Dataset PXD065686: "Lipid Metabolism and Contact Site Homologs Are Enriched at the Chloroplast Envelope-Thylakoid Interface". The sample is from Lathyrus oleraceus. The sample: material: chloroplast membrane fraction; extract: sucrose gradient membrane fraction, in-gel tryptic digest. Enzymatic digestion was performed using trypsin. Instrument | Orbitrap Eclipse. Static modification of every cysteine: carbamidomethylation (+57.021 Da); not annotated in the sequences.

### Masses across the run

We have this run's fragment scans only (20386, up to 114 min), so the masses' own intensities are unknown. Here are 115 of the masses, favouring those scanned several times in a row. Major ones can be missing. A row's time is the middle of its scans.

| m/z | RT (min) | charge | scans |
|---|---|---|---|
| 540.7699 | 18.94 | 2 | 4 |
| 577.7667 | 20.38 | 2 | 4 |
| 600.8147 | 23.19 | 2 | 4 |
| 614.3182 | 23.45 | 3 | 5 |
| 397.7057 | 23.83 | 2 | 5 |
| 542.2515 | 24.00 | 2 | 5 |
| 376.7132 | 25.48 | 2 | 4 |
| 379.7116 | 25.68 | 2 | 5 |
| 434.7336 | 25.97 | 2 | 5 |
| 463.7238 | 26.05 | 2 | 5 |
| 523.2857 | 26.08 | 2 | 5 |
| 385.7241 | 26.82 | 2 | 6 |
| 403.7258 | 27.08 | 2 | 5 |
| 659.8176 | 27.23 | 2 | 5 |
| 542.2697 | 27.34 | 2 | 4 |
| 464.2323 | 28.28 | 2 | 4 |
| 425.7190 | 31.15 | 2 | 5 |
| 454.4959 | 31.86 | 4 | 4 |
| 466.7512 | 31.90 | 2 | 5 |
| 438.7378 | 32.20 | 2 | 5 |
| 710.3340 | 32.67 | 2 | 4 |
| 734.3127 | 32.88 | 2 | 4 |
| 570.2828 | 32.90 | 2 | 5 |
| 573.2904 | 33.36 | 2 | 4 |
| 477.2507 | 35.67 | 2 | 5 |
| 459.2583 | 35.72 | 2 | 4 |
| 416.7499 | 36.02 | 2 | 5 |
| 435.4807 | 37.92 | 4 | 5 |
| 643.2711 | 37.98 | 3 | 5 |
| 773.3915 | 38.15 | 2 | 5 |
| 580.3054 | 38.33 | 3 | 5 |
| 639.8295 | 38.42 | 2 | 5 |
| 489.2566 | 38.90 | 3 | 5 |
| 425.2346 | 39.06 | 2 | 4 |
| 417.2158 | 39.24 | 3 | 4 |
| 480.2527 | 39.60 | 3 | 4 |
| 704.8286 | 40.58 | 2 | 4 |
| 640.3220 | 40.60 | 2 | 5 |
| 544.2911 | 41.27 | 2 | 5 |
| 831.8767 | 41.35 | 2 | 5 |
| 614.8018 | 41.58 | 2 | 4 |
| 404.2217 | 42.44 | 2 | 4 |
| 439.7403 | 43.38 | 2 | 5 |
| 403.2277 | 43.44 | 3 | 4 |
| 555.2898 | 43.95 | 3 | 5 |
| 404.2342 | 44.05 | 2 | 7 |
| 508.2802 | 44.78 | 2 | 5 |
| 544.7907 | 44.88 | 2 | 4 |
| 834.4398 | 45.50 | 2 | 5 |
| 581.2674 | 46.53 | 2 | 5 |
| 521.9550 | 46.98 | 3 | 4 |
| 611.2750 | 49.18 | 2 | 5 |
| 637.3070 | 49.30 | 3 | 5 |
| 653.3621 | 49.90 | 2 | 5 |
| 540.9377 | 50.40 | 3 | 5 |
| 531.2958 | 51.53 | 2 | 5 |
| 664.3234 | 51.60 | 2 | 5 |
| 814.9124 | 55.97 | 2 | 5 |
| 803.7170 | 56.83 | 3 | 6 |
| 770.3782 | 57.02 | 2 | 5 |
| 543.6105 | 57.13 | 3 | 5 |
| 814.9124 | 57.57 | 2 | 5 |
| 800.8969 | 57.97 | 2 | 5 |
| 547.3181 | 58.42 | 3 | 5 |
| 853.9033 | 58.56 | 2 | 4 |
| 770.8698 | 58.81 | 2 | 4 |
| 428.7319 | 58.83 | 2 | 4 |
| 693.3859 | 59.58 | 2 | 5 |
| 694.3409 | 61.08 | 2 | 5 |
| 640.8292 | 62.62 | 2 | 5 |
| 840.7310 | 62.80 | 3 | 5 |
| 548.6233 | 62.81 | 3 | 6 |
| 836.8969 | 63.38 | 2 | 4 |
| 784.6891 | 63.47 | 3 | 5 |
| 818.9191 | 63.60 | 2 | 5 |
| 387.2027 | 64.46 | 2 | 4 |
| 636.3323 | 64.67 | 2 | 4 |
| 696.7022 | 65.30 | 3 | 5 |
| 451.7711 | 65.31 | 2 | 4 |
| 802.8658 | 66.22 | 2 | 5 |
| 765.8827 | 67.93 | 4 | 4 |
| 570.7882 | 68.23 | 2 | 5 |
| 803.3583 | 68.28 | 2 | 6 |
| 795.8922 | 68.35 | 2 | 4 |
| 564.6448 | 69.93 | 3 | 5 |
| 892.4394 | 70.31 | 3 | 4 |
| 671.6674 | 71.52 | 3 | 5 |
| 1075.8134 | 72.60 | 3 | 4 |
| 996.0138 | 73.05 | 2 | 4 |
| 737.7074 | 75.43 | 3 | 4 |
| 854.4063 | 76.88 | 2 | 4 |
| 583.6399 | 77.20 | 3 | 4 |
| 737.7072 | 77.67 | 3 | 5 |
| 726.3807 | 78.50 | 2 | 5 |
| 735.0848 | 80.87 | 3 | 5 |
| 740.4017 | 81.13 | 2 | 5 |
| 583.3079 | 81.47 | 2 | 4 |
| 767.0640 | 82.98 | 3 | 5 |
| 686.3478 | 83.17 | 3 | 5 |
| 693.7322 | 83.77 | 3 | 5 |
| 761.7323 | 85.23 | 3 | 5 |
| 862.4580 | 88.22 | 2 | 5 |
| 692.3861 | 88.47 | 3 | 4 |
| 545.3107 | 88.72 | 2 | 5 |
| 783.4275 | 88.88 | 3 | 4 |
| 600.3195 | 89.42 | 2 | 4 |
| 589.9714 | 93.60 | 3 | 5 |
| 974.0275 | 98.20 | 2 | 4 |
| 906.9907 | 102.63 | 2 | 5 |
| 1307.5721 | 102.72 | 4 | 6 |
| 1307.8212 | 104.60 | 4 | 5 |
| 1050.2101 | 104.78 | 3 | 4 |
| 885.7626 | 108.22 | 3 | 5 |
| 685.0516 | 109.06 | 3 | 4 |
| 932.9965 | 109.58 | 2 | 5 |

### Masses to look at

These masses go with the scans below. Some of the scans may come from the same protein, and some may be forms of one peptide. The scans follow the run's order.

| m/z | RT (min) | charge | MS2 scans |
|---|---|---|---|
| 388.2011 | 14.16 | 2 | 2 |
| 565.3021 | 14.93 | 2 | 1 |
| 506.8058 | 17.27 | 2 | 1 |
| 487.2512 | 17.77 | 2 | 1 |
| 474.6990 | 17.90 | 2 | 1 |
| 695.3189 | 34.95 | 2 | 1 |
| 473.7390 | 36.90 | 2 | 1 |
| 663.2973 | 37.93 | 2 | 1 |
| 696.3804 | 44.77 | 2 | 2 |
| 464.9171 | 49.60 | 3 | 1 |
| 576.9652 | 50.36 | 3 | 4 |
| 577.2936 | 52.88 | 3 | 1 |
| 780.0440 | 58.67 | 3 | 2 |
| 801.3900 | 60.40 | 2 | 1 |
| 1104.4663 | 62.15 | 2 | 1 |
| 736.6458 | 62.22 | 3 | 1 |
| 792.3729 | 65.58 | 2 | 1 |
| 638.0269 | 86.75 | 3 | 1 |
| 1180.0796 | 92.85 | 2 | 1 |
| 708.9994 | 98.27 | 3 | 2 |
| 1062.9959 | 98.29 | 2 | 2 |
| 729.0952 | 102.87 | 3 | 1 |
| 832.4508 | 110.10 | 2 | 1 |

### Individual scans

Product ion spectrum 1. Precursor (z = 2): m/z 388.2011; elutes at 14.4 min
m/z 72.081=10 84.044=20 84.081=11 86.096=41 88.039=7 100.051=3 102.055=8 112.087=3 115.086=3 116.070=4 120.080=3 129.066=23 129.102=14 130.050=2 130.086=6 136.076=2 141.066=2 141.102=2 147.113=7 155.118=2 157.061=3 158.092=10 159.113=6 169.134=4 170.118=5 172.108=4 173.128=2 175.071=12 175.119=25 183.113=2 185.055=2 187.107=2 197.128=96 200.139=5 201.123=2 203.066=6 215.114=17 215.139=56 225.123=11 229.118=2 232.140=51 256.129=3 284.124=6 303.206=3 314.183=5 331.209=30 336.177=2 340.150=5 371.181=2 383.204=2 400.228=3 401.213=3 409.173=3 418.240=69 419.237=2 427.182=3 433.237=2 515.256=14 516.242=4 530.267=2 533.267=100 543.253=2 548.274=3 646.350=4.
Interpreted peaks:
175.12: y1+ +R
232.14: y2+ +G
331.21: y3+ +V
418.24: y4+ +S
533.27: y5+ +N(deam)
646.35: y6+ +I
158.09: y1-NH3+
215.11: y2-NH3+
314.18: y3-NH3+
400.23: y4-H2O+
401.21: y4-NH3+
515.26: y5-H2O+
516.24: y5-NH3+
225.12: b2-H2O+
340.15: b3-H2O+
427.18: b4-H2O+
102.06: a1+
215.14: a2+
159.11: internal SV-CO
175.07: internal N(deam)S-CO
185.06: internal N(deam)S-H2O
187.11: internal SV
201.12: internal IN(deam)-CO
203.07: internal N(deam)S
229.12: internal IN(deam)
72.08: V immonium
84.04: E-H2O immonium
86.10: L/I immonium
112.09: R-NH3 immonium
Interpretation: EIN(deam)SVGR 99%
From: Protein FATTY ACID EXPORT 3, chloroplastic (KIW84_033921, A0A9D4XY60)

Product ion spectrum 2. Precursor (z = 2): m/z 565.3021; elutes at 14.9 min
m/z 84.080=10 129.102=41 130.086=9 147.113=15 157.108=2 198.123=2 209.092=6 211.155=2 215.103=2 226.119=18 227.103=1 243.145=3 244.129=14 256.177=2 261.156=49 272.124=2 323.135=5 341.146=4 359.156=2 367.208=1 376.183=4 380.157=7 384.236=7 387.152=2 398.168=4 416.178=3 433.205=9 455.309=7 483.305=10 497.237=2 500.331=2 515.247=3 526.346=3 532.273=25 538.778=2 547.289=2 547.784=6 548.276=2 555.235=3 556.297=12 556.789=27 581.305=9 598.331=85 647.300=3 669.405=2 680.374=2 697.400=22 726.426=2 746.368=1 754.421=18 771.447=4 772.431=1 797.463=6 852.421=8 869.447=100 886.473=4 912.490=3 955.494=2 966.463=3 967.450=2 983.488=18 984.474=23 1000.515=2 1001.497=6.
Interpreted peaks:
147.11: y1+ +K
261.16: y2+ +N
376.18: y3+ +D
433.21: y4+ +G
532.27: y5+ +V
647.30: y6+ +D
746.37: y7+ +V
256.18: b2+ +RV
384.24: b3+ +Q
483.31: b4+ +V
598.33: b5+ +D
697.40: b6+ +V
754.42: b7+ +G
869.45: b8+ +D
983.49: b9+ +N
129.10: y1-H2O+
130.09: y1-NH3+
243.15: y2-H2O+
244.13: y2-NH3+
359.16: y3-NH3+
416.18: y4-NH3+
515.25: y5-NH3+
955.49: y9-H2O+
367.21: b3-NH3+
581.31: b5-NH3+
680.37: b6-NH3+
852.42: b8-NH3+
966.46: b9-NH3+
455.31: a4+
669.41: a6+
726.43: a7+
556.30: p-H2O++
556.79: p-NH3++
215.10: internal VD
272.12: internal DVG
387.15: internal DVGD
84.08: K-NH3 immonium
Interpretation: RVQVDVGDNK 99%
From: Iron-sulfur cluster biosynthesis family protein (KIW84_035019, A0A9D4Y1R8)

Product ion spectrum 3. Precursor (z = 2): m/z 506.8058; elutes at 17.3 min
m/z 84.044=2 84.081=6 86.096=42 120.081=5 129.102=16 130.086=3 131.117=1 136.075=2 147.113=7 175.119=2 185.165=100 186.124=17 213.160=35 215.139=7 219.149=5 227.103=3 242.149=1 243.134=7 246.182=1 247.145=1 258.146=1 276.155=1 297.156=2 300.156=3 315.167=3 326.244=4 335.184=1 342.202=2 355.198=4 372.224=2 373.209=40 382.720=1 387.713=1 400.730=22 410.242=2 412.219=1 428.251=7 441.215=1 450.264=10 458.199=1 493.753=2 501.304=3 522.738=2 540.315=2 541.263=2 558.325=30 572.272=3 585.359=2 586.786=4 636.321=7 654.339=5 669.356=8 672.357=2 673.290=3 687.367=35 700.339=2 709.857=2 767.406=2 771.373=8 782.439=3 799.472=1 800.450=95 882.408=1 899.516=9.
Interpreted peaks:
147.11: y1+ +K
276.16: y2+ +Q(deam)
373.21: y3+ +P
501.30: y4+ +K
558.33: y5+ +G
687.37: y6+ +E
800.45: y7+ +L
400.73: y7++
899.52: y8+ +V
450.26: y8++
213.16: b2+ +LV
326.24: b3+ +L
129.10: y1-H2O+
130.09: y1-NH3+
258.15: y2-H2O+
355.20: y3-H2O+
669.36: y6-H2O+
335.18: y6-H2O++
782.44: y7-H2O+
185.17: a2+
186.12: internal GK
215.14: internal LE-CO
227.10: internal PQ(deam)
243.13: internal LE
297.16: internal EGK-H2O
300.16: internal LEG
315.17: internal EGK
342.20: internal VLE
412.22: internal EGKP
428.25: internal LEGK
84.04: E-H2O immonium
84.08: K-NH3 immonium
86.10: L/I immonium
Interpretation: LVLEGKPQ(deam)K 99%
From: Protein FATTY ACID EXPORT 3, chloroplastic (KIW84_033921, A0A9D4XY60)

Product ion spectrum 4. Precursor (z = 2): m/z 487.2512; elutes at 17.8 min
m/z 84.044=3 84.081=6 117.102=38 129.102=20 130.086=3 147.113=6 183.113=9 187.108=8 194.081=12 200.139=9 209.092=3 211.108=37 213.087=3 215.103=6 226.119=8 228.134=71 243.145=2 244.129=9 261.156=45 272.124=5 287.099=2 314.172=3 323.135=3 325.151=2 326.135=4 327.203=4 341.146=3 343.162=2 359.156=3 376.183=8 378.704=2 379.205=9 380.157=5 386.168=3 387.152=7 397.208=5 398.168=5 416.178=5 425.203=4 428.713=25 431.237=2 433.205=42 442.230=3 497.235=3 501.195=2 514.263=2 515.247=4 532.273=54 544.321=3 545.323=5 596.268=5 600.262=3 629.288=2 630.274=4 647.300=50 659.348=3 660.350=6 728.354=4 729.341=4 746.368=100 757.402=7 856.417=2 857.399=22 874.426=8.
Compared with scan 2, the neutral mass is about 156.10 Da lighter. The peaks in common include that scan's y1+, y2+, y3+, y4+, y5+, y6+ and y7+. Shifted by that mass: scan 2's b3+ to 228.13 (b2+ here), b4+ to 327.20 (b3+ here), b5+ to 442.23 (b4+ here).
Interpreted peaks:
147.11: y1+ +K
261.16: y2+ +N
376.18: y3+ +D
433.21: y4+ +G
532.27: y5+ +V
647.30: y6+ +D
746.37: y7+ +V
874.43: y8+ +Q
228.13: b2+ +VQ
327.20: b3+ +V
442.23: b4+ +D
129.10: y1-H2O+
130.09: y1-NH3+
243.15: y2-H2O+
244.13: y2-NH3+
359.16: y3-NH3+
416.18: y4-NH3+
514.26: y5-H2O+
515.25: y5-NH3+
629.29: y6-H2O+
630.27: y6-NH3+
728.35: y7-H2O+
729.34: y7-NH3+
856.42: y8-H2O+
857.40: y8-NH3+
428.71: y8-H2O++
211.11: b2-NH3+
425.20: b4-NH3+
200.14: a2+
187.11: internal VD-CO
215.10: internal VD
272.12: internal DVG
287.10: internal GDN
314.17: internal VDV
343.16: internal QVD
386.17: internal VGDN
387.15: internal DVGD
84.04: Q-NH3 immonium
84.08: K-NH3 immonium
Interpretation: VQVDVGDNK 99%
From: Iron-sulfur cluster biosynthesis family protein (KIW84_035019, A0A9D4Y1R8)

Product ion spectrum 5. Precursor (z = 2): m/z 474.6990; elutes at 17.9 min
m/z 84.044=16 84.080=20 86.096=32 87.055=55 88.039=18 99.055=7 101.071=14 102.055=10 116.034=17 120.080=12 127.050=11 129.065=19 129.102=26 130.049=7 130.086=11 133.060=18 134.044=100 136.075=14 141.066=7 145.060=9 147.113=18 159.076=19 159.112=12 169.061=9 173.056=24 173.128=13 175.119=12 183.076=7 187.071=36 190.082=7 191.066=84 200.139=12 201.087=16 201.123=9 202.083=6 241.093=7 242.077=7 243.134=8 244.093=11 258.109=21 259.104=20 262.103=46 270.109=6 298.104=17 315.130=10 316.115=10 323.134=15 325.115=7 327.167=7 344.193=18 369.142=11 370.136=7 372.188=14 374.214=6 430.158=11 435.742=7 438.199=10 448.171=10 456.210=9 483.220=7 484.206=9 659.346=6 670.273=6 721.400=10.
Interpreted peaks:
134.04: y1+ +N(deam)
191.07: y2+ +G
262.10: y3+ +A
448.17: y5+ +GE
145.06: b2+ +GS
259.10: b3+ +N
372.19: b4+ +L
116.03: y1-H2O+
173.06: y2-H2O+
244.09: y3-H2O+
430.16: y5-H2O+
127.05: b2-H2O+
241.09: b3-H2O+
242.08: b3-NH3+
483.22: b5-H2O+
484.21: b5-NH3+
670.27: b7-NH3+
344.19: a4+
258.11: internal GEA
298.10: internal EGE-H2O
315.13: internal GEAG
316.12: internal EGE
84.04: E-H2O immonium
86.10: L/I immonium
87.06: N immonium
102.06: E immonium
Interpretation: GSNLEGEAGN(deam) 98%
From: Protein FATTY ACID EXPORT 3, chloroplastic (KIW84_033921, A0A9D4XY60)

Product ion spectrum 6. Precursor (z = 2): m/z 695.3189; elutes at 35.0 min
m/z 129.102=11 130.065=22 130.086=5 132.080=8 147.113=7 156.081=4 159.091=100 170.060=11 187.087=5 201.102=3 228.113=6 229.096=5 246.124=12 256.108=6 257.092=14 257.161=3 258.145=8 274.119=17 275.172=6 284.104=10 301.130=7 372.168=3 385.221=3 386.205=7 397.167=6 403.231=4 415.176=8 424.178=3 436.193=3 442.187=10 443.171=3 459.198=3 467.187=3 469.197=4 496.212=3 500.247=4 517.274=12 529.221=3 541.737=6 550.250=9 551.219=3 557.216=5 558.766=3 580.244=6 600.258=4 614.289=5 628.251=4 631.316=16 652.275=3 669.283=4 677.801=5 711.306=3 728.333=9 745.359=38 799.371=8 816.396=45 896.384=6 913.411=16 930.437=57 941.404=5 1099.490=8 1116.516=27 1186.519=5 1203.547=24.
Interpreted peaks:
147.11: y1+ +K
275.17: y2+ +Q
403.23: y3+ +Q
517.27: y4+ +N
631.32: y5+ +N
745.36: y6+ +N
816.40: y7+ +A
930.44: y8+ +N
1116.52: y9+ +W
558.77: y9++
1203.55: y10+ +S
274.12: b2+ +WS
129.10: y1-H2O+
130.09: y1-NH3+
257.16: y2-H2O+
258.15: y2-NH3+
385.22: y3-H2O+
386.21: y3-NH3+
500.25: y4-NH3+
614.29: y5-NH3+
728.33: y6-NH3+
799.37: y7-NH3+
913.41: y8-NH3+
1099.49: y9-NH3+
550.25: y9-NH3++
1186.52: y10-NH3+
256.11: b2-H2O+
442.19: b3-H2O+
557.22: b4-NH3+
628.25: b5-NH3+
246.12: a2+
301.13: internal WN
372.17: internal WNA
459.20: internal SWNA
159.09: W immonium
Interpretation: WSWNANNNQQK 99%
From: Glycine-rich protein (KIW84_033230, A0A9D4XX24)

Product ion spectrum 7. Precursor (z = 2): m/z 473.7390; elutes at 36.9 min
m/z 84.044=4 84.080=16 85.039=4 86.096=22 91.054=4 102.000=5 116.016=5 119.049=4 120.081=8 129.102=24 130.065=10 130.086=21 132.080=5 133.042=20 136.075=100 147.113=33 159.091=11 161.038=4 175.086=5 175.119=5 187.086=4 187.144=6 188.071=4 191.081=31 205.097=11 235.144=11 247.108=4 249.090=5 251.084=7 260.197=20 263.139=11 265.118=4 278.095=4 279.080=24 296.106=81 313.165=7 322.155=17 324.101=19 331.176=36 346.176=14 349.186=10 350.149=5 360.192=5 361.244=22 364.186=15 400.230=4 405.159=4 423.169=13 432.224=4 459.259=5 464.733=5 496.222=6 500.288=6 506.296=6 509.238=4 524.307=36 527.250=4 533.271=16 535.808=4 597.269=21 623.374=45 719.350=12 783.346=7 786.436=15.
Interpreted peaks:
147.11: y1+ +K
260.20: y2+ +I
361.24: y3+ +T
524.31: y4+ +Y
623.37: y5+ +V
786.44: y6+ +Y
324.10: b2+ +CY
423.17: b3+ +V
129.10: y1-H2O+
130.09: y1-NH3+
506.30: y4-H2O+
405.16: b3-H2O+
133.04: a1+
296.11: a2+
464.73: p-H2O++
235.14: internal YV-CO
247.11: internal YT-H2O
263.14: internal YV
265.12: internal YT
346.18: internal VYT-H2O
364.19: internal VYT
527.25: internal YVYT
84.08: K-NH3 immonium
86.10: L/I immonium
136.08: Y immonium
Interpretation: CYVYTIK 99%
From: Uncharacterized protein (KIW84_062968, A0A9D4W8E9)

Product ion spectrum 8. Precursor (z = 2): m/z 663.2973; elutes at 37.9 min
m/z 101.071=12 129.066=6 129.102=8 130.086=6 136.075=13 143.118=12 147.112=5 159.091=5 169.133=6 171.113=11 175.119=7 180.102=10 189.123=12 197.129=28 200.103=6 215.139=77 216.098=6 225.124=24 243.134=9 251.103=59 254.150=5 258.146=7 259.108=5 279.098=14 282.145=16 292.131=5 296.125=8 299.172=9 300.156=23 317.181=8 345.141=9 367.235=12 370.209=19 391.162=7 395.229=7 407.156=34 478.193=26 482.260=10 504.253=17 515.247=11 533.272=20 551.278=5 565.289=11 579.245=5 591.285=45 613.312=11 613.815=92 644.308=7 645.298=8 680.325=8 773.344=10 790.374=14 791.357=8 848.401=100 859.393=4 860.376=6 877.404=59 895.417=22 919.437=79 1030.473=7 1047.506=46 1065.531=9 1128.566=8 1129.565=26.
Interpreted peaks:
175.12: y1+ +R
504.25: y5+
591.29: y6+ +S
848.40: y8+ +WA
919.44: y9+ +A
1047.51: y10+ +Q
279.10: b2+ +DY
407.16: b3+ +Q
478.19: b4+ +A
644.31: y7-H2O+
645.30: y7-NH3+
1030.47: y10-NH3+
515.25: y10-H2O++
251.10: a2+
200.10: internal QA
216.10: internal ASG
292.13: internal YQ
101.07: Q immonium
136.08: Y immonium
159.09: W immonium
Interpretation: DYQAWASGNASR 99%
From: Uncharacterized protein (KIW84_062968, A0A9D4W8E9)

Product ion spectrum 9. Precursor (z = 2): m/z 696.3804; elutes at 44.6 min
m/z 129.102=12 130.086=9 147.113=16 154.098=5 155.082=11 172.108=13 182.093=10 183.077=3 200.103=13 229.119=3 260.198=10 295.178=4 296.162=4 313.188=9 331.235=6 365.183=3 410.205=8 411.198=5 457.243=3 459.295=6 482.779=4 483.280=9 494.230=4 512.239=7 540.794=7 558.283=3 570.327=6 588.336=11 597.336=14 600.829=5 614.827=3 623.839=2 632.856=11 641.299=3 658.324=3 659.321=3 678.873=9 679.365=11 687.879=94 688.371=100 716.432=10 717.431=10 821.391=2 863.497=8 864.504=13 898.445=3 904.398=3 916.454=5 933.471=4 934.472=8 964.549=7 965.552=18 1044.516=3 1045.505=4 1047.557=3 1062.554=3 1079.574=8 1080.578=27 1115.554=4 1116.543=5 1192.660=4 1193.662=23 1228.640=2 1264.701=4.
Interpreted peaks:
147.11: y1+ +K
260.20: y2+ +L
331.24: y3+ +A
459.30: y4+ +Q
588.34: y5+ +E
716.43: y6+ +K
863.50: y7+ +F
964.55: y8+ +T
482.78: y8++
1079.57: y9+ +D
1192.66: y10+ +L
200.10: b2+ +QA
313.19: b3+ +L
933.47: b8+
129.10: y1-H2O+
130.09: y1-NH3+
570.33: y5-H2O+
1062.55: y9-NH3+
623.84: y11-NH3++
182.09: b2-H2O+
183.08: b2-NH3+
295.18: b3-H2O+
296.16: b3-NH3+
410.21: b4-H2O+
512.24: b5-NH3+
658.32: b6-H2O+
172.11: a2+
229.12: internal LD
457.24: internal KEQA
Interpretation: QALDTFKEQALK 99%
From: Protein FATTY ACID EXPORT 3, chloroplastic (KIW84_033921, A0A9D4XY60)

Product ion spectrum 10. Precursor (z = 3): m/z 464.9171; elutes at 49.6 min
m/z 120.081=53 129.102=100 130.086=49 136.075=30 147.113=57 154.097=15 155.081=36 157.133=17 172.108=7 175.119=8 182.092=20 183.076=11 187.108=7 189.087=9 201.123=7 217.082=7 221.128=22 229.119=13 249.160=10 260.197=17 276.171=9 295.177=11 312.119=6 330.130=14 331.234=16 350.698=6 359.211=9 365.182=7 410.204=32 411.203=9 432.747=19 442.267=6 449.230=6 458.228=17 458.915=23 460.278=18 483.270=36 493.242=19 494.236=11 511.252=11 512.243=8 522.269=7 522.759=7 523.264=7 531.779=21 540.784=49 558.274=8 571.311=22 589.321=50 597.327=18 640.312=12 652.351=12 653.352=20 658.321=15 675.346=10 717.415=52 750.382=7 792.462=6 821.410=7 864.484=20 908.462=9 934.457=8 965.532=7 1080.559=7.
Relative to scan 9, this peptide measures about 0.98 Da heavier. Recurring here: that scan's y1+, y2+ and y3+. Moved by the same mass: that scan's y4+ to 460.28, y5+ to 589.32, y6+ to 717.42, y7+ to 864.48, y8+ to 965.53.
Interpreted peaks:
147.11: y1+ +K
260.20: y2+ +L
331.23: y3+ +A
460.28: y4+ +Q(deam)
589.32: y5+ +E
717.42: y6+ +K
359.21: y6++
864.48: y7+ +F
432.75: y7++
965.53: y8+ +T
483.27: y8++
1080.56: y9+ +D
540.78: y9++
597.33: y10++ +L
129.10: y1-H2O+
130.09: y1-NH3+
442.27: y4-H2O+
571.31: y5-H2O+
350.70: y6-NH3++
531.78: y9-H2O++
182.09: b2-H2O+
183.08: b2-NH3+
295.18: b3-H2O+
410.20: b4-H2O+
511.25: b5-H2O+
658.32: b6-H2O+
458.23: b8-H2O++
522.76: b9-H2O++
558.27: b10-H2O++
172.11: a2+
458.92: p-H2O+++
189.09: internal DT-CO
201.12: internal LD-CO
217.08: internal DT
229.12: internal LD
276.17: internal FK
312.12: internal EQ(deam)A-H2O
330.13: internal EQ(deam)A
120.08: F immonium
523.26: b9-H2O++ iso1
Interpretation: QALDTFKEQ(deam)ALK 99%
From: Protein FATTY ACID EXPORT 3, chloroplastic (KIW84_033921, A0A9D4XY60)

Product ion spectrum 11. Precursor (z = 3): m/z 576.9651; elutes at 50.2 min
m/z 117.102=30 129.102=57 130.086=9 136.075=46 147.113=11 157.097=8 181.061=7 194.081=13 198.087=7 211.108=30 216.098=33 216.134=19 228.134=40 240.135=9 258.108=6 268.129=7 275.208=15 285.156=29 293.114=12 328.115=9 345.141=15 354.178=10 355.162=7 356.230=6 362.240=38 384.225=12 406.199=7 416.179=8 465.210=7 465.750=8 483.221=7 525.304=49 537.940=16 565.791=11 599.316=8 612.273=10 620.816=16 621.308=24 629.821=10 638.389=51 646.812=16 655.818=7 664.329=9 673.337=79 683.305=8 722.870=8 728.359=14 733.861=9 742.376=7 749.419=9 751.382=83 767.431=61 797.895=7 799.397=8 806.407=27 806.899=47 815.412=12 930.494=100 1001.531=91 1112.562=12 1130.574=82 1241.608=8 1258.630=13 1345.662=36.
Interpreted peaks:
147.11: y1+ +K
275.21: y2+ +K
362.24: y3+ +S
525.30: y4+ +Y
638.39: y5+ +L
767.43: y6+ +E
930.49: y7+ +Y
465.75: y7++
1001.53: y8+ +A
1130.57: y9+ +E
565.79: y9++
1258.63: y10+ +Q
629.82: y10++
1345.66: y11+ +S
673.34: y11++
722.87: y12++ +V
751.38: y13++ +G
815.41: y14++ +Q
228.13: b2+ +VQ
285.16: b3+ +G
384.23: b4+ +V
599.32: b6+ +SQ
728.36: b7+ +E
799.40: b8+ +A
129.10: y1-H2O+
130.09: y1-NH3+
749.42: y6-H2O+
1112.56: y9-H2O+
1241.61: y10-NH3+
620.82: y10-H2O++
621.31: y10-NH3++
664.33: y11-H2O++
742.38: y13-H2O++
806.41: y14-H2O++
806.90: y14-NH3++
211.11: b2-NH3+
268.13: b3-NH3+
356.23: a4+
157.10: internal GV
198.09: internal SQ-H2O
216.10: internal SQ
216.13: internal SK
258.11: internal QE
293.11: internal YE
345.14: internal SQE
406.20: internal YEL
416.18: internal SQEA
136.08: Y immonium
Interpretation: VQGVSQEAYELYSKK 99%
From: Protein FATTY ACID EXPORT 3, chloroplastic (KIW84_033921, A0A9D4XY60)

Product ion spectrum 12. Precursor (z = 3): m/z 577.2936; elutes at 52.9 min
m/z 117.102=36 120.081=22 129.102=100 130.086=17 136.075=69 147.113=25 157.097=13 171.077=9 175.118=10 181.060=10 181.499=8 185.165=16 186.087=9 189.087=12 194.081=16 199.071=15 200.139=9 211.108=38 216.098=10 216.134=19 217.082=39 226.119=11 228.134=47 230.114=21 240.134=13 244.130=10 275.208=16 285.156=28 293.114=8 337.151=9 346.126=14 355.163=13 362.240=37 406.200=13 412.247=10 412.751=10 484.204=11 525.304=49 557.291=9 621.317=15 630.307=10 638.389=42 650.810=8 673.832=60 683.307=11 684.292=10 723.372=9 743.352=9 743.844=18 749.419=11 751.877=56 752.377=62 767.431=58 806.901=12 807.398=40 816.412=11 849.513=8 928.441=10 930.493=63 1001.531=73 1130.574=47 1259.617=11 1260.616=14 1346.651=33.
Relative to scan 11, this peptide measures about 0.99 Da heavier. Recurring here: scan 11's y2+, y3+, y4+, y5+, y6+, y7+, y8+ and y9+. Moved by the same mass, divided by the ion's charge: that scan's y10+ to 1259.62, y10++ to 630.31, y11+ to 1346.65, y11++ to 673.83, y13++ to 751.88.
Interpreted peaks:
147.11: y1+ +K
275.21: y2+ +K
362.24: y3+ +S
525.30: y4+ +Y
638.39: y5+ +L
767.43: y6+ +E
930.49: y7+ +Y
1001.53: y8+ +A
1130.57: y9+ +E
1259.62: y10+ +Q(deam)
630.31: y10++
1346.65: y11+ +S
673.83: y11++
751.88: y13++ +GV
228.13: b2+ +VQ
285.16: b3+ +G
129.10: y1-H2O+
130.09: y1-NH3+
749.42: y6-H2O+
806.90: y14-H2O++
211.11: b2-NH3+
200.14: a2+
157.10: internal GV
186.09: internal QG
189.09: internal SQ(deam)-CO
199.07: internal SQ(deam)-H2O
216.13: internal SK
217.08: internal SQ(deam)
226.12: internal GVS-H2O
244.13: internal GVS
293.11: internal YE
346.13: internal SQ(deam)E
406.20: internal YEL
136.08: Y immonium
752.38: y13++ iso1
1260.62: y10+ iso1
Interpretation: VQGVSQ(deam)EAYELYSKK 99%
From: Protein FATTY ACID EXPORT 3, chloroplastic (KIW84_033921, A0A9D4XY60)

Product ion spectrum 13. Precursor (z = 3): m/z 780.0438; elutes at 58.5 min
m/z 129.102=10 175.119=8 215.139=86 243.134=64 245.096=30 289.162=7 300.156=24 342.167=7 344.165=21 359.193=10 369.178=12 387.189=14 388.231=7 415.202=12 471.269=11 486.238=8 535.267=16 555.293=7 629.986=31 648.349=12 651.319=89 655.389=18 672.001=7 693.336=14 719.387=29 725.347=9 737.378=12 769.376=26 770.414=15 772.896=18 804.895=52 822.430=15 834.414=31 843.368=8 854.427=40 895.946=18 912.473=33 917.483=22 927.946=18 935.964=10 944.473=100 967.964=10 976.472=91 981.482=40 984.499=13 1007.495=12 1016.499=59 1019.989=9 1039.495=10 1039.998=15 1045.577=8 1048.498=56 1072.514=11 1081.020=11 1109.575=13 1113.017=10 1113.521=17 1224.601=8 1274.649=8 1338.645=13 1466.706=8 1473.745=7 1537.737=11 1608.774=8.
Interpreted peaks:
175.12: y1+ +R
289.16: y2+ +N
388.23: y3+ +V
535.27: y4+ +M(ox)
648.35: y5+ +I
719.39: y6+ +A
834.41: y7+ +D
981.48: y8+ +F
1109.58: y9+ +K
555.29: y9++
1224.60: y10+ +D
1338.65: y11+ +N
1466.71: y12+ +Q
1537.74: y13+ +A
769.38: y13++
1608.77: y14+ +A
804.90: y14++
854.43: y15++ +V
927.95: y16++ +M(ox)
976.47: y17++ +P
1019.99: y18++ +S
1048.50: y19++ +G
1113.02: y20++ +E
243.13: b2+ +LE
300.16: b3+ +G
387.19: b4+ +S
471.27: y4-CH4SO+
655.39: y6-CH4SO+
770.41: y7-CH4SO+
917.48: y8-CH4SO+
1045.58: y9-CH4SO+
1274.65: y11-CH4SO+
725.35: y12-NH3++
1473.75: y13-CH4SO+
737.38: y13-CH4SO++
772.90: y14-CH4SO++
822.43: y15-CH4SO++
895.95: y16-CH4SO++
944.47: y17-CH4SO++
967.96: y17-NH3++
1016.50: y19-CH4SO++
1039.50: y19-H2O++
1081.02: y20-CH4SO++
369.18: b4-H2O+
215.14: a2+
359.19: a4+
245.10: internal PM(ox)
344.17: internal PM(ox)V
415.20: internal PM(ox)VA
486.24: internal PM(ox)VAA
1040.00: y19-H2O++ iso1
1113.52: y20++ iso1
Interpretation: LEGSPM(ox)VAAQNDKFDAIM(ox)VNR 99%
From: Uncharacterized protein (KIW84_062968, A0A9D4W8E9)

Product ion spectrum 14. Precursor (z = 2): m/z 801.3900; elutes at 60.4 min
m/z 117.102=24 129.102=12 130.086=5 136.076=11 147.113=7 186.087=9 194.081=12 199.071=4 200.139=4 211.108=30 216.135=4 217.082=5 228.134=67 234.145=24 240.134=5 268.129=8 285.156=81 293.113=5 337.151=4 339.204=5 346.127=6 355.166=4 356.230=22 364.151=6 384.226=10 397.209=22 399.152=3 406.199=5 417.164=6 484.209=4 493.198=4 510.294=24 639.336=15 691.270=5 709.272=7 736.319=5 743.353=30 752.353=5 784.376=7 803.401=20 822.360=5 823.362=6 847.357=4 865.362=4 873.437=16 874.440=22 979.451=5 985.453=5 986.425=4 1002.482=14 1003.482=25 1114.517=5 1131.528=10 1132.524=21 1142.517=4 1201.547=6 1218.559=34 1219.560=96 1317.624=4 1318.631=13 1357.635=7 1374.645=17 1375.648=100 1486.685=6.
Against scan 12, the neutral mass is about 128.09 Da lighter. Shared peaks include that scan's b2+, b3+ and y1+. Moved by the same mass: scan 12's y3+ to 234.15 (y2+ here), y4+ to 397.21 (y3+ here), y5+ to 510.29 (y4+ here), y6+ to 639.34 (y5+ here), y8+ to 873.44 (y7+ here).
Interpreted peaks:
147.11: y1+ +K
234.15: y2+ +S
397.21: y3+ +Y
510.29: y4+ +L
639.34: y5+ +E
873.44: y7+ +AY
1002.48: y8+ +E
1131.53: y9+ +Q(deam)
1218.56: y10+ +S
1317.62: y11+ +V
1374.65: y12+ +G
228.13: b2+ +VQ
285.16: b3+ +G
384.23: b4+ +V
129.10: y1-H2O+
130.09: y1-NH3+
216.14: y2-H2O+
985.45: y8-NH3+
211.11: b2-NH3+
268.13: b3-NH3+
200.14: a2+
356.23: a4+
186.09: internal QG
199.07: internal SQ(deam)-H2O
217.08: internal SQ(deam)
293.11: internal YE
346.13: internal SQ(deam)E
364.15: internal EAY
406.20: internal YEL
417.16: internal SQ(deam)EA
493.20: internal Q(deam)EAY
136.08: Y immonium
Interpretation: VQGVSQ(deam)EAYELYSK 95%
From: Protein FATTY ACID EXPORT 3, chloroplastic (KIW84_033921, A0A9D4XY60)

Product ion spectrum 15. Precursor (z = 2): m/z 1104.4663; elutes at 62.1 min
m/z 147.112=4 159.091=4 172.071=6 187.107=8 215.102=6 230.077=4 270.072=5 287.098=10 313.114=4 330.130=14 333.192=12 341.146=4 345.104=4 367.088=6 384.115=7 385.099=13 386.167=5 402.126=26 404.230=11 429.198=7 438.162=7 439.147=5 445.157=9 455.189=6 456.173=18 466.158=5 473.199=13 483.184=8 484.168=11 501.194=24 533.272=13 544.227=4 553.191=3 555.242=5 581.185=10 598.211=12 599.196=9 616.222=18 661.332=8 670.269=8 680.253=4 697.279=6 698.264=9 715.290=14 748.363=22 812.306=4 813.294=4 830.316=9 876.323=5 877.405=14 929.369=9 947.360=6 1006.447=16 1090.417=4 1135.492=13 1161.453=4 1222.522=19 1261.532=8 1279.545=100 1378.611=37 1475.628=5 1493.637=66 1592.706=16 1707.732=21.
Interpreted peaks:
147.11: y1+ +K
333.19: y2+ +W
404.23: y3+ +A
533.27: y4+ +E
661.33: y5+ +Q
748.36: y6+ +S
877.41: y7+ +E
1006.45: y8+ +E
1135.49: y9+ +E
1222.52: y10+ +S
1279.55: y11+ +G
1378.61: y12+ +V
1493.64: y13+ +D
1592.71: y14+ +V
1707.73: y15+ +D
172.07: b2+ +GN
287.10: b3+ +D
402.13: b4+ +D
501.19: b5+ +V
616.22: b6+ +D
715.29: b7+ +V
830.32: b8+ +D
1261.53: y11-H2O+
1475.63: y13-H2O+
270.07: b3-NH3+
384.12: b4-H2O+
385.10: b4-NH3+
483.18: b5-H2O+
484.17: b5-NH3+
598.21: b6-H2O+
599.20: b6-NH3+
697.28: b7-H2O+
698.26: b7-NH3+
812.31: b8-H2O+
813.29: b8-NH3+
473.20: a5+
187.11: internal DV-CO
215.10: internal DV
230.08: internal ND
330.13: internal DDV
345.10: internal NDD
429.20: internal DVDV
445.16: internal DDVD
159.09: W immonium
Interpretation: GNDDVDVDVGSEEESQEAWK 99%
From: Protein FATTY ACID EXPORT 3, chloroplastic (KIW84_033921, A0A9D4XY60)

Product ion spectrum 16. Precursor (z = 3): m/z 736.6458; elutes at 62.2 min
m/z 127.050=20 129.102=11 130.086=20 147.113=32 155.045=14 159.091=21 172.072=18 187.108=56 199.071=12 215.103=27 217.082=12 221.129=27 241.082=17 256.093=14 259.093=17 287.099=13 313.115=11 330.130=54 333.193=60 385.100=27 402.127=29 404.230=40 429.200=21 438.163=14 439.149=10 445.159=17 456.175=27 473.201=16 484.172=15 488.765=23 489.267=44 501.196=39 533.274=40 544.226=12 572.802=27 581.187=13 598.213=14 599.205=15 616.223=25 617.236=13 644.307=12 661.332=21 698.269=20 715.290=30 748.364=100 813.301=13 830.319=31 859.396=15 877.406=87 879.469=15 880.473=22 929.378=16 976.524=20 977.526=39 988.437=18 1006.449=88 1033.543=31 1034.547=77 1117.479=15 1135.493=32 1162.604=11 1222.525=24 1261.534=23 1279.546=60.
The same neutral mass as scan 15, at another charge and at about the same time. Recurring here: scan 15's y4+, y5+, y6+, y7+, y8+, y9+, y10+ and y11+.
Interpreted peaks:
147.11: y1+ +K
333.19: y2+ +W
404.23: y3+ +A
533.27: y4+ +E
661.33: y5+ +Q
748.36: y6+ +S
877.41: y7+ +E
1006.45: y8+ +E
1135.49: y9+ +E
1222.53: y10+ +S
1279.55: y11+ +G
172.07: b2+ +GN
287.10: b3+ +D
402.13: b4+ +D
501.20: b5+ +V
616.22: b6+ +D
715.29: b7+ +V
830.32: b8+ +D
929.38: b9+ +V
129.10: y1-H2O+
130.09: y1-NH3+
644.31: y5-NH3+
859.40: y7-H2O+
988.44: y8-H2O+
1117.48: y9-H2O+
1261.53: y11-H2O+
155.05: b2-NH3+
385.10: b4-NH3+
484.17: b5-NH3+
598.21: b6-H2O+
698.27: b7-NH3+
473.20: a5+
187.11: internal DV-CO
199.07: internal SE-H2O
215.10: internal DV
217.08: internal SE
241.08: internal EE-H2O
259.09: internal EE
330.13: internal DDV
429.20: internal DVDV
445.16: internal DDVD
159.09: W immonium
Interpretation: GNDDVDVDVGSEEESQEAWK 99%
From: Protein FATTY ACID EXPORT 3, chloroplastic (KIW84_033921, A0A9D4XY60)

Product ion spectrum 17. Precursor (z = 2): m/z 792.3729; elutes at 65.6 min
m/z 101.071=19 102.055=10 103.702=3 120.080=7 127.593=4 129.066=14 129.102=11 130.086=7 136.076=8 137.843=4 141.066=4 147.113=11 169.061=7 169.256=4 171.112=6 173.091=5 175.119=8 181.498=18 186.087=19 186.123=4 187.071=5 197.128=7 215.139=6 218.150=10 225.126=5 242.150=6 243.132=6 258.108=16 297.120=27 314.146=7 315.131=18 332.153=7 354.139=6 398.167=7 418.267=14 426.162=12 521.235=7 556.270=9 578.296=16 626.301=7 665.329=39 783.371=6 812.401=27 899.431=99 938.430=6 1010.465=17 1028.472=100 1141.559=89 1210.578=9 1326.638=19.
Interpreted peaks:
147.11: y1+ +K
218.15: y2+ +A
418.27: y4+ +SL
578.30: y5+ +C
665.33: y6+ +S
812.40: y7+ +F
899.43: y8+ +S
1028.47: y9+ +E
1141.56: y10+ +L
1326.64: y12+ +GQ
129.07: b2+ +GA
258.11: b3+ +E
315.13: b4+ +G
556.27: b6+ +QL
129.10: y1-H2O+
130.09: y1-NH3+
1010.47: y9-H2O+
626.30: y11-H2O++
297.12: b4-H2O+
426.16: b5-NH3+
101.07: a2+
783.37: p-H2O++
169.06: internal EG-H2O
186.09: internal GQ
187.07: internal EG
215.14: internal LE-CO
225.13: internal LE-H2O
242.15: internal QL
243.13: internal LE
102.06: E immonium
120.08: F immonium
Interpretation: GAEGQLESFSCSLAK 99%
From: Thioredoxin domain-containing protein (KIW84_011276, A0A9D5BEL6)

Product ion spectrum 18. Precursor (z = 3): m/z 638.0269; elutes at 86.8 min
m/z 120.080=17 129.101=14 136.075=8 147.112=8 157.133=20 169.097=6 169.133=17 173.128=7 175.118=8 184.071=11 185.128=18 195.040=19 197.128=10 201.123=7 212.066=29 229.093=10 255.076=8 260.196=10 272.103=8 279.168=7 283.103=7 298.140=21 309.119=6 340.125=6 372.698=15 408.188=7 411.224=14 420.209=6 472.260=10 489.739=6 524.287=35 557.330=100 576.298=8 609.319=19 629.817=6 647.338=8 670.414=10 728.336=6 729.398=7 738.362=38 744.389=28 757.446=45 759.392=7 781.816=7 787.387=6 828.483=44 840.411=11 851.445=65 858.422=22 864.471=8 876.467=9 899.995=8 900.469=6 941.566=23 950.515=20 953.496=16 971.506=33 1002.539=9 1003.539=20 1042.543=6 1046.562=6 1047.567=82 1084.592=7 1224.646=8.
Interpreted peaks:
147.11: y1+ +K
260.20: y2+ +L
557.33: y5+ +PAE
279.17: y5++
670.41: y6+ +I
757.45: y7+ +S
828.48: y8+ +A
941.57: y9+ +L
864.47: y16++
900.00: y17++ +A
185.13: b2+ +IA
858.42: b8+
971.51: b9+ +I
1084.59: b10+ +L
129.10: y1-H2O+
840.41: b8-H2O+
953.50: b9-H2O+
1224.65: b12-H2O+
157.13: a2+
298.14: internal PAE
411.22: internal IPAE
Interpretation: IAVDEKDSILASIPAELK 99%
From: Cytochrome P450 monooxygenase 37 (KIW84_044339, A0A9D5AVA3)

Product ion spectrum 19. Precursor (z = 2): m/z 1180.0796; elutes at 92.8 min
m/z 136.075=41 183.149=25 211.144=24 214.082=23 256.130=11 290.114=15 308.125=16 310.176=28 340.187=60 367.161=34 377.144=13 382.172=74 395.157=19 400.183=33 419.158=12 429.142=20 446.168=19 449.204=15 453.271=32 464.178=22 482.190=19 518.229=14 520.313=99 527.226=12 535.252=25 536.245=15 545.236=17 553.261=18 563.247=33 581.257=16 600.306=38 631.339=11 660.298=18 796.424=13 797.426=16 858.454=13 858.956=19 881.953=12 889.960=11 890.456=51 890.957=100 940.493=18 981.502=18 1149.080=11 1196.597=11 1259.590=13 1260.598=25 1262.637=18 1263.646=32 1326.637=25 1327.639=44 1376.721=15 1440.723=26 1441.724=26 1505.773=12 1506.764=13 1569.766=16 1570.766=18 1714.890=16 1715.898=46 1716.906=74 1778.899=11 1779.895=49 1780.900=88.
Interpreted peaks:
310.18: y2+ +YK
520.31: y4+ +PL
796.42: y6+ +FE
981.50: y8+ +GQ
1326.64: y11+ +M(ox)PT
1778.90: y15+
889.96: y15++
395.16: b4+
482.19: b5+ +S
581.26: b6+ +V
631.34: y5-H2O+
1262.64: y11-CH4SO+
214.08: b3-H2O+
377.14: b4-H2O+
464.18: b5-H2O+
563.25: b6-H2O+
660.30: b7-H2O+
1259.59: b12-H2O+
367.16: a4+
553.26: a6+
256.13: internal PTG
290.11: internal SGY-H2O
308.13: internal SGY
340.19: internal PLE
453.27: internal PLEI
600.31: internal PLEIM(ox)
136.08: Y immonium
Interpretation: SSGYSVPLEIM(ox)PTGQFEPLYK 90%
From: Cytochrome P450 monooxygenase 37 (KIW84_044339, A0A9D5AVA3)

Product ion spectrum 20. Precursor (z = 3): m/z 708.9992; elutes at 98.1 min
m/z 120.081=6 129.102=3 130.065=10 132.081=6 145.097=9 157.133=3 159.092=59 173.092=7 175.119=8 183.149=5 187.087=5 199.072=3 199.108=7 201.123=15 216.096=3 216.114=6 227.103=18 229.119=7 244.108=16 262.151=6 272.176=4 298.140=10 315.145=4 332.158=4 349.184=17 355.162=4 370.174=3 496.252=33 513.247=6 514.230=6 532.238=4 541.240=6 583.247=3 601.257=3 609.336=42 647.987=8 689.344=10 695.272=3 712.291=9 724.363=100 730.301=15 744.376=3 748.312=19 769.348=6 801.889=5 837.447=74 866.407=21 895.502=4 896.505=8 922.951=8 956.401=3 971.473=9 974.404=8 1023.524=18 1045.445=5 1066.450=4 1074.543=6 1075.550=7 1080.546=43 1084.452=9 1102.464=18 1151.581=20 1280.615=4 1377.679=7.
Interpreted peaks:
175.12: y1+ +R
262.15: y2+ +S
349.18: y3+ +S
496.25: y4+ +F
609.34: y5+ +L
724.36: y6+ +D
837.45: y7+ +L
1023.52: y8+ +W
1080.55: y9+ +G
1151.58: y10+ +A
1377.68: y12+ +PE
689.34: y12++
173.09: b2+ +TA
532.24: b6+
748.31: b8+ +SE
974.40: b10+ +PE
1045.45: b11+ +A
1102.46: b12+ +G
332.16: y3-NH3+
370.17: b4-H2O+
514.23: b6-H2O+
601.26: b7-H2O+
730.30: b8-H2O+
956.40: b10-H2O+
1084.45: b12-H2O+
145.10: a2+
199.11: internal EP-CO
201.12: internal LD-CO
216.10: internal SQ
216.11: internal GW-CO
227.10: internal EP
229.12: internal LD
244.11: internal GW
298.14: internal PEA
315.15: internal AGW
355.16: internal PEAG
541.24: internal PEAGW
120.08: F immonium
159.09: W immonium
Interpretation: TASQGSSEPEAGWLDLFSSR 99%
From: Major facilitator superfamily (MFS) profile domain-containing protein (KIW84_012097, A0A9D5BGL9)

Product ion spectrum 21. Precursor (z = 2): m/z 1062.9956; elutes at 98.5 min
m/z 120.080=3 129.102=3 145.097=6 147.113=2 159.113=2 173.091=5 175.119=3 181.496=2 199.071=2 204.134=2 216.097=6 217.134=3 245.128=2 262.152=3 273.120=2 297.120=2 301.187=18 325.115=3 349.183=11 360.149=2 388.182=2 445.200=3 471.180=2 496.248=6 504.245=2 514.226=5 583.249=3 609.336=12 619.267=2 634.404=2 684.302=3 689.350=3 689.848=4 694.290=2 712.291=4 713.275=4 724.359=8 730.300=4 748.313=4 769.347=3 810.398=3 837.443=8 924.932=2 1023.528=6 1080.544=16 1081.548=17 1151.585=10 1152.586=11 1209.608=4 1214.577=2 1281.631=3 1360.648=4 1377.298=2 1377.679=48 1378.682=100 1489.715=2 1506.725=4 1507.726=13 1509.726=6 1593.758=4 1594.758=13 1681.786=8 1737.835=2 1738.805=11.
Same neutral mass as scan 20, at another charge and at about the same time. The peaks in common include scan 20's y5+, y6+, y7+, y8+, y9+, y10+, y12+ and y12++.
Interpreted peaks:
175.12: y1+ +R
262.15: y2+ +S
349.18: y3+ +S
496.25: y4+ +F
609.34: y5+ +L
724.36: y6+ +D
837.44: y7+ +L
1023.53: y8+ +W
1080.54: y9+ +G
1151.59: y10+ +A
1377.68: y12+ +PE
689.35: y12++
1506.73: y13+ +E
1593.76: y14+ +S
173.09: b2+ +TA
388.18: b4+ +SQ
445.20: b5+ +G
619.27: b7+ +SS
748.31: b8+ +E
245.13: y2-NH3+
1360.65: y12-NH3+
1489.72: y13-NH3+
924.93: y17-NH3++
514.23: b6-H2O+
730.30: b8-H2O+
145.10: a2+
216.10: internal SQ
273.12: internal SQG
360.15: internal SQGS
120.08: F immonium
689.85: y12++ iso1
1081.55: y9+ iso1
1152.59: y10+ iso1
Interpretation: TASQGSSEPEAGWLDLFSSR 99%
From: Major facilitator superfamily (MFS) profile domain-containing protein (KIW84_012097, A0A9D5BGL9)

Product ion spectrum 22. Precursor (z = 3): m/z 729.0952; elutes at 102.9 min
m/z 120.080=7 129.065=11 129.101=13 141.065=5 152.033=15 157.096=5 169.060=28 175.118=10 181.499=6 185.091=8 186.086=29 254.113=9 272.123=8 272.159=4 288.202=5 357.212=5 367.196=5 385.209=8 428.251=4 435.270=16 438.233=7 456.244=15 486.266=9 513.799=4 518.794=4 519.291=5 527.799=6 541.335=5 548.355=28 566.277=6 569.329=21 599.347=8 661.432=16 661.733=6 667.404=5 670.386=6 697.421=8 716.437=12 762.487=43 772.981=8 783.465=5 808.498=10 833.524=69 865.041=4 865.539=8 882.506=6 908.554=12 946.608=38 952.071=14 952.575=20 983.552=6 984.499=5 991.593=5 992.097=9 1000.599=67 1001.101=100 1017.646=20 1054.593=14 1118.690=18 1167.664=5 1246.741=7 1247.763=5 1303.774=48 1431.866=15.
Interpreted peaks:
175.12: y1+ +R
288.20: y2+ +L
435.27: y3+ +F
548.36: y4+ +L
661.43: y5+ +I
762.49: y6+ +T
833.52: y7+ +A
946.61: y8+ +I
1017.65: y9+ +A
1118.69: y10+ +T
1246.74: y11+ +Q
1303.77: y12+ +G
1431.87: y13+ +K
716.44: y13++
772.98: y14++ +L
808.50: y15++ +A
865.04: y16++ +L
908.55: y17++ +S
952.07: y18++ +S
1000.60: y19++ +P
667.40: y19+++
186.09: b2+ +GQ
882.51: b9+
991.59: y19-H2O++
169.06: b2-NH3+
157.10: internal PS-CO
185.09: internal PS
254.11: internal PSS-H2O
272.12: internal PSS
272.16: internal SLA
357.21: internal TAIA
385.21: internal PSSL
456.24: internal PSSLA
569.33: internal PSSLAL
120.08: F immonium
865.54: y16++ iso1
952.58: y18++ iso1
992.10: y19-H2O++ iso1
1001.10: y19++ iso1
Interpretation: GQPSSLALKGQTAIATILFLR 99%
From: Protein FATTY ACID EXPORT 3, chloroplastic (KIW84_033921, A0A9D4XY60)

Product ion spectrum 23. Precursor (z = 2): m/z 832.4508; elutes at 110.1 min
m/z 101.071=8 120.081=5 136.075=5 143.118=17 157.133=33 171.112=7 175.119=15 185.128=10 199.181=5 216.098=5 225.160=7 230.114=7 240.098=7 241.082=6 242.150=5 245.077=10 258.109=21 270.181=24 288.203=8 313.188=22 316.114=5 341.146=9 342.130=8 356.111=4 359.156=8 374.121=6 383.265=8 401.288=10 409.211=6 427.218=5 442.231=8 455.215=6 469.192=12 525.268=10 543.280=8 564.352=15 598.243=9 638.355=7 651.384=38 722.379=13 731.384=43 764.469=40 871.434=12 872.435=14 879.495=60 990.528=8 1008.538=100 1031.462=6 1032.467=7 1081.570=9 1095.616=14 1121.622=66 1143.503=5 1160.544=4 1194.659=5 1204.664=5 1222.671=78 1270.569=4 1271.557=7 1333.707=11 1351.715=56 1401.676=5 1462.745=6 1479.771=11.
Interpreted peaks:
175.12: y1+ +R
288.20: y2+ +L
401.29: y3+ +L
564.35: y4+ +Y
651.38: y5+ +S
764.47: y6+ +I
879.50: y7+ +D
1008.54: y8+ +E
1121.62: y9+ +L
1222.67: y10+ +T
1351.72: y11+ +E
1479.77: y12+ +Q
185.13: b2+ +AI
313.19: b3+ +Q
442.23: b4+ +E
543.28: b5+ +T
990.53: y8-H2O+
1204.66: y10-H2O+
1333.71: y11-H2O+
1462.75: y12-NH3+
731.38: y12-H2O++
525.27: b5-H2O+
638.36: b6-H2O+
157.13: a2+
230.11: internal QE-CO
240.10: internal QE-H2O
242.15: internal IQ
245.08: internal ED
258.11: internal QE
341.15: internal QET-H2O
359.16: internal QET
101.07: Q immonium
136.08: Y immonium
Interpretation: AIQETLEDISYLLR 99%
From: Cytochrome P450 monooxygenase 37 (KIW84_044339, A0A9D5AVA3)
Another precursor seems to contribute: GLVLIAFSQYLQQCPFDEHVK, 3+, precursor 831.43. Ions: b2+ 171.11, b3+ 270.18, b4+ 383.27, y7+ 871.43, y8+ 1031.46

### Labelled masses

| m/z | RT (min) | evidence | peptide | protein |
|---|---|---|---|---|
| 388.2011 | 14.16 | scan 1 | EIN(deam)SVGR | Protein FATTY ACID EXPORT 3, chloroplastic (A0A9D4XY60) |
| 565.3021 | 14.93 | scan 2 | RVQVDVGDNK | Iron-sulfur cluster biosynthesis family protein (A0A9D4Y1R8) |
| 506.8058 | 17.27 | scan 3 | LVLEGKPQ(deam)K | Protein FATTY ACID EXPORT 3, chloroplastic (A0A9D4XY60) |
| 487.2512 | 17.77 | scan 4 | VQVDVGDNK | Iron-sulfur cluster biosynthesis family protein (A0A9D4Y1R8) |
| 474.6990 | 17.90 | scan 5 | GSNLEGEAGN(deam) | Protein FATTY ACID EXPORT 3, chloroplastic (A0A9D4XY60) |
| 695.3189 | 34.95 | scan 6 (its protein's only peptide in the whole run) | WSWNANNNQQK | Glycine-rich protein (A0A9D4XX24) (rests on one peptide) |
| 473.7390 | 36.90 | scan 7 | CYVYTIK | Uncharacterized protein (A0A9D4W8E9) |
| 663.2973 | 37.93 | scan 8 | DYQAWASGNASR | Uncharacterized protein (A0A9D4W8E9) |
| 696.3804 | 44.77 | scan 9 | QALDTFKEQALK | Protein FATTY ACID EXPORT 3, chloroplastic (A0A9D4XY60) |
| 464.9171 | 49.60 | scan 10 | QALDTFKEQ(deam)ALK | Protein FATTY ACID EXPORT 3, chloroplastic (A0A9D4XY60) |
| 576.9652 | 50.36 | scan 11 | VQGVSQEAYELYSKK | Protein FATTY ACID EXPORT 3, chloroplastic (A0A9D4XY60) |
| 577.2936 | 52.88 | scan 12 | VQGVSQ(deam)EAYELYSKK | Protein FATTY ACID EXPORT 3, chloroplastic (A0A9D4XY60) |
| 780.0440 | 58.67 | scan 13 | LEGSPM(ox)VAAQNDKFDAIM(ox)VNR | Uncharacterized protein (A0A9D4W8E9) |
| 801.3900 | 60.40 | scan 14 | VQGVSQ(deam)EAYELYSK | Protein FATTY ACID EXPORT 3, chloroplastic (A0A9D4XY60) |
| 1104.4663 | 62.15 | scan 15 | GNDDVDVDVGSEEESQEAWK | Protein FATTY ACID EXPORT 3, chloroplastic (A0A9D4XY60) |
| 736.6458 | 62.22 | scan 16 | GNDDVDVDVGSEEESQEAWK | Protein FATTY ACID EXPORT 3, chloroplastic (A0A9D4XY60) |
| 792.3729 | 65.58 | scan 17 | GAEGQLESFSCSLAK | Thioredoxin domain-containing protein (A0A9D5BEL6) |
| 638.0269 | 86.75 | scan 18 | IAVDEKDSILASIPAELK | Cytochrome P450 monooxygenase 37 (A0A9D5AVA3) |
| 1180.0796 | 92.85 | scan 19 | SSGYSVPLEIM(ox)PTGQFEPLYK | Cytochrome P450 monooxygenase 37 (A0A9D5AVA3) |
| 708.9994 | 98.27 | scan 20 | TASQGSSEPEAGWLDLFSSR | Major facilitator superfamily (MFS) profile domain-containing protein (A0A9D5BGL9) |
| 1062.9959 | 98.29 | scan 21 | TASQGSSEPEAGWLDLFSSR | Major facilitator superfamily (MFS) profile domain-containing protein (A0A9D5BGL9) |
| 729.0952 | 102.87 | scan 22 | GQPSSLALKGQTAIATILFLR | Protein FATTY ACID EXPORT 3, chloroplastic (A0A9D4XY60) |
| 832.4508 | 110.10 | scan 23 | AIQETLEDISYLLR | Cytochrome P450 monooxygenase 37 (A0A9D5AVA3) |

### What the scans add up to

- Scans 1, 3, 5, 9, 10, 11, 12, 14, 15, 16 and 22: 8 peptides of Protein FATTY ACID EXPORT 3, chloroplastic (KIW84_033921, A0A9D4XY60). These scans cover residues 73-119, 241-268 and 289-307 of its 307 residues.
- Scans 2 and 4: 2 peptides of Iron-sulfur cluster biosynthesis family protein (KIW84_035019, A0A9D4Y1R8). These scans cover residues 231-240 of its 512 residues.
- Scans 7, 8 and 13: 3 peptides of Uncharacterized protein (KIW84_062968, A0A9D4W8E9). These scans cover residues 76-82, 112-132 and 197-208 of its 216 residues.
- Scans 18, 19 and 23: 3 peptides of Cytochrome P450 monooxygenase 37 (KIW84_044339, A0A9D5AVA3). These scans cover residues 121-134, 154-171 and 316-336 of its 436 residues.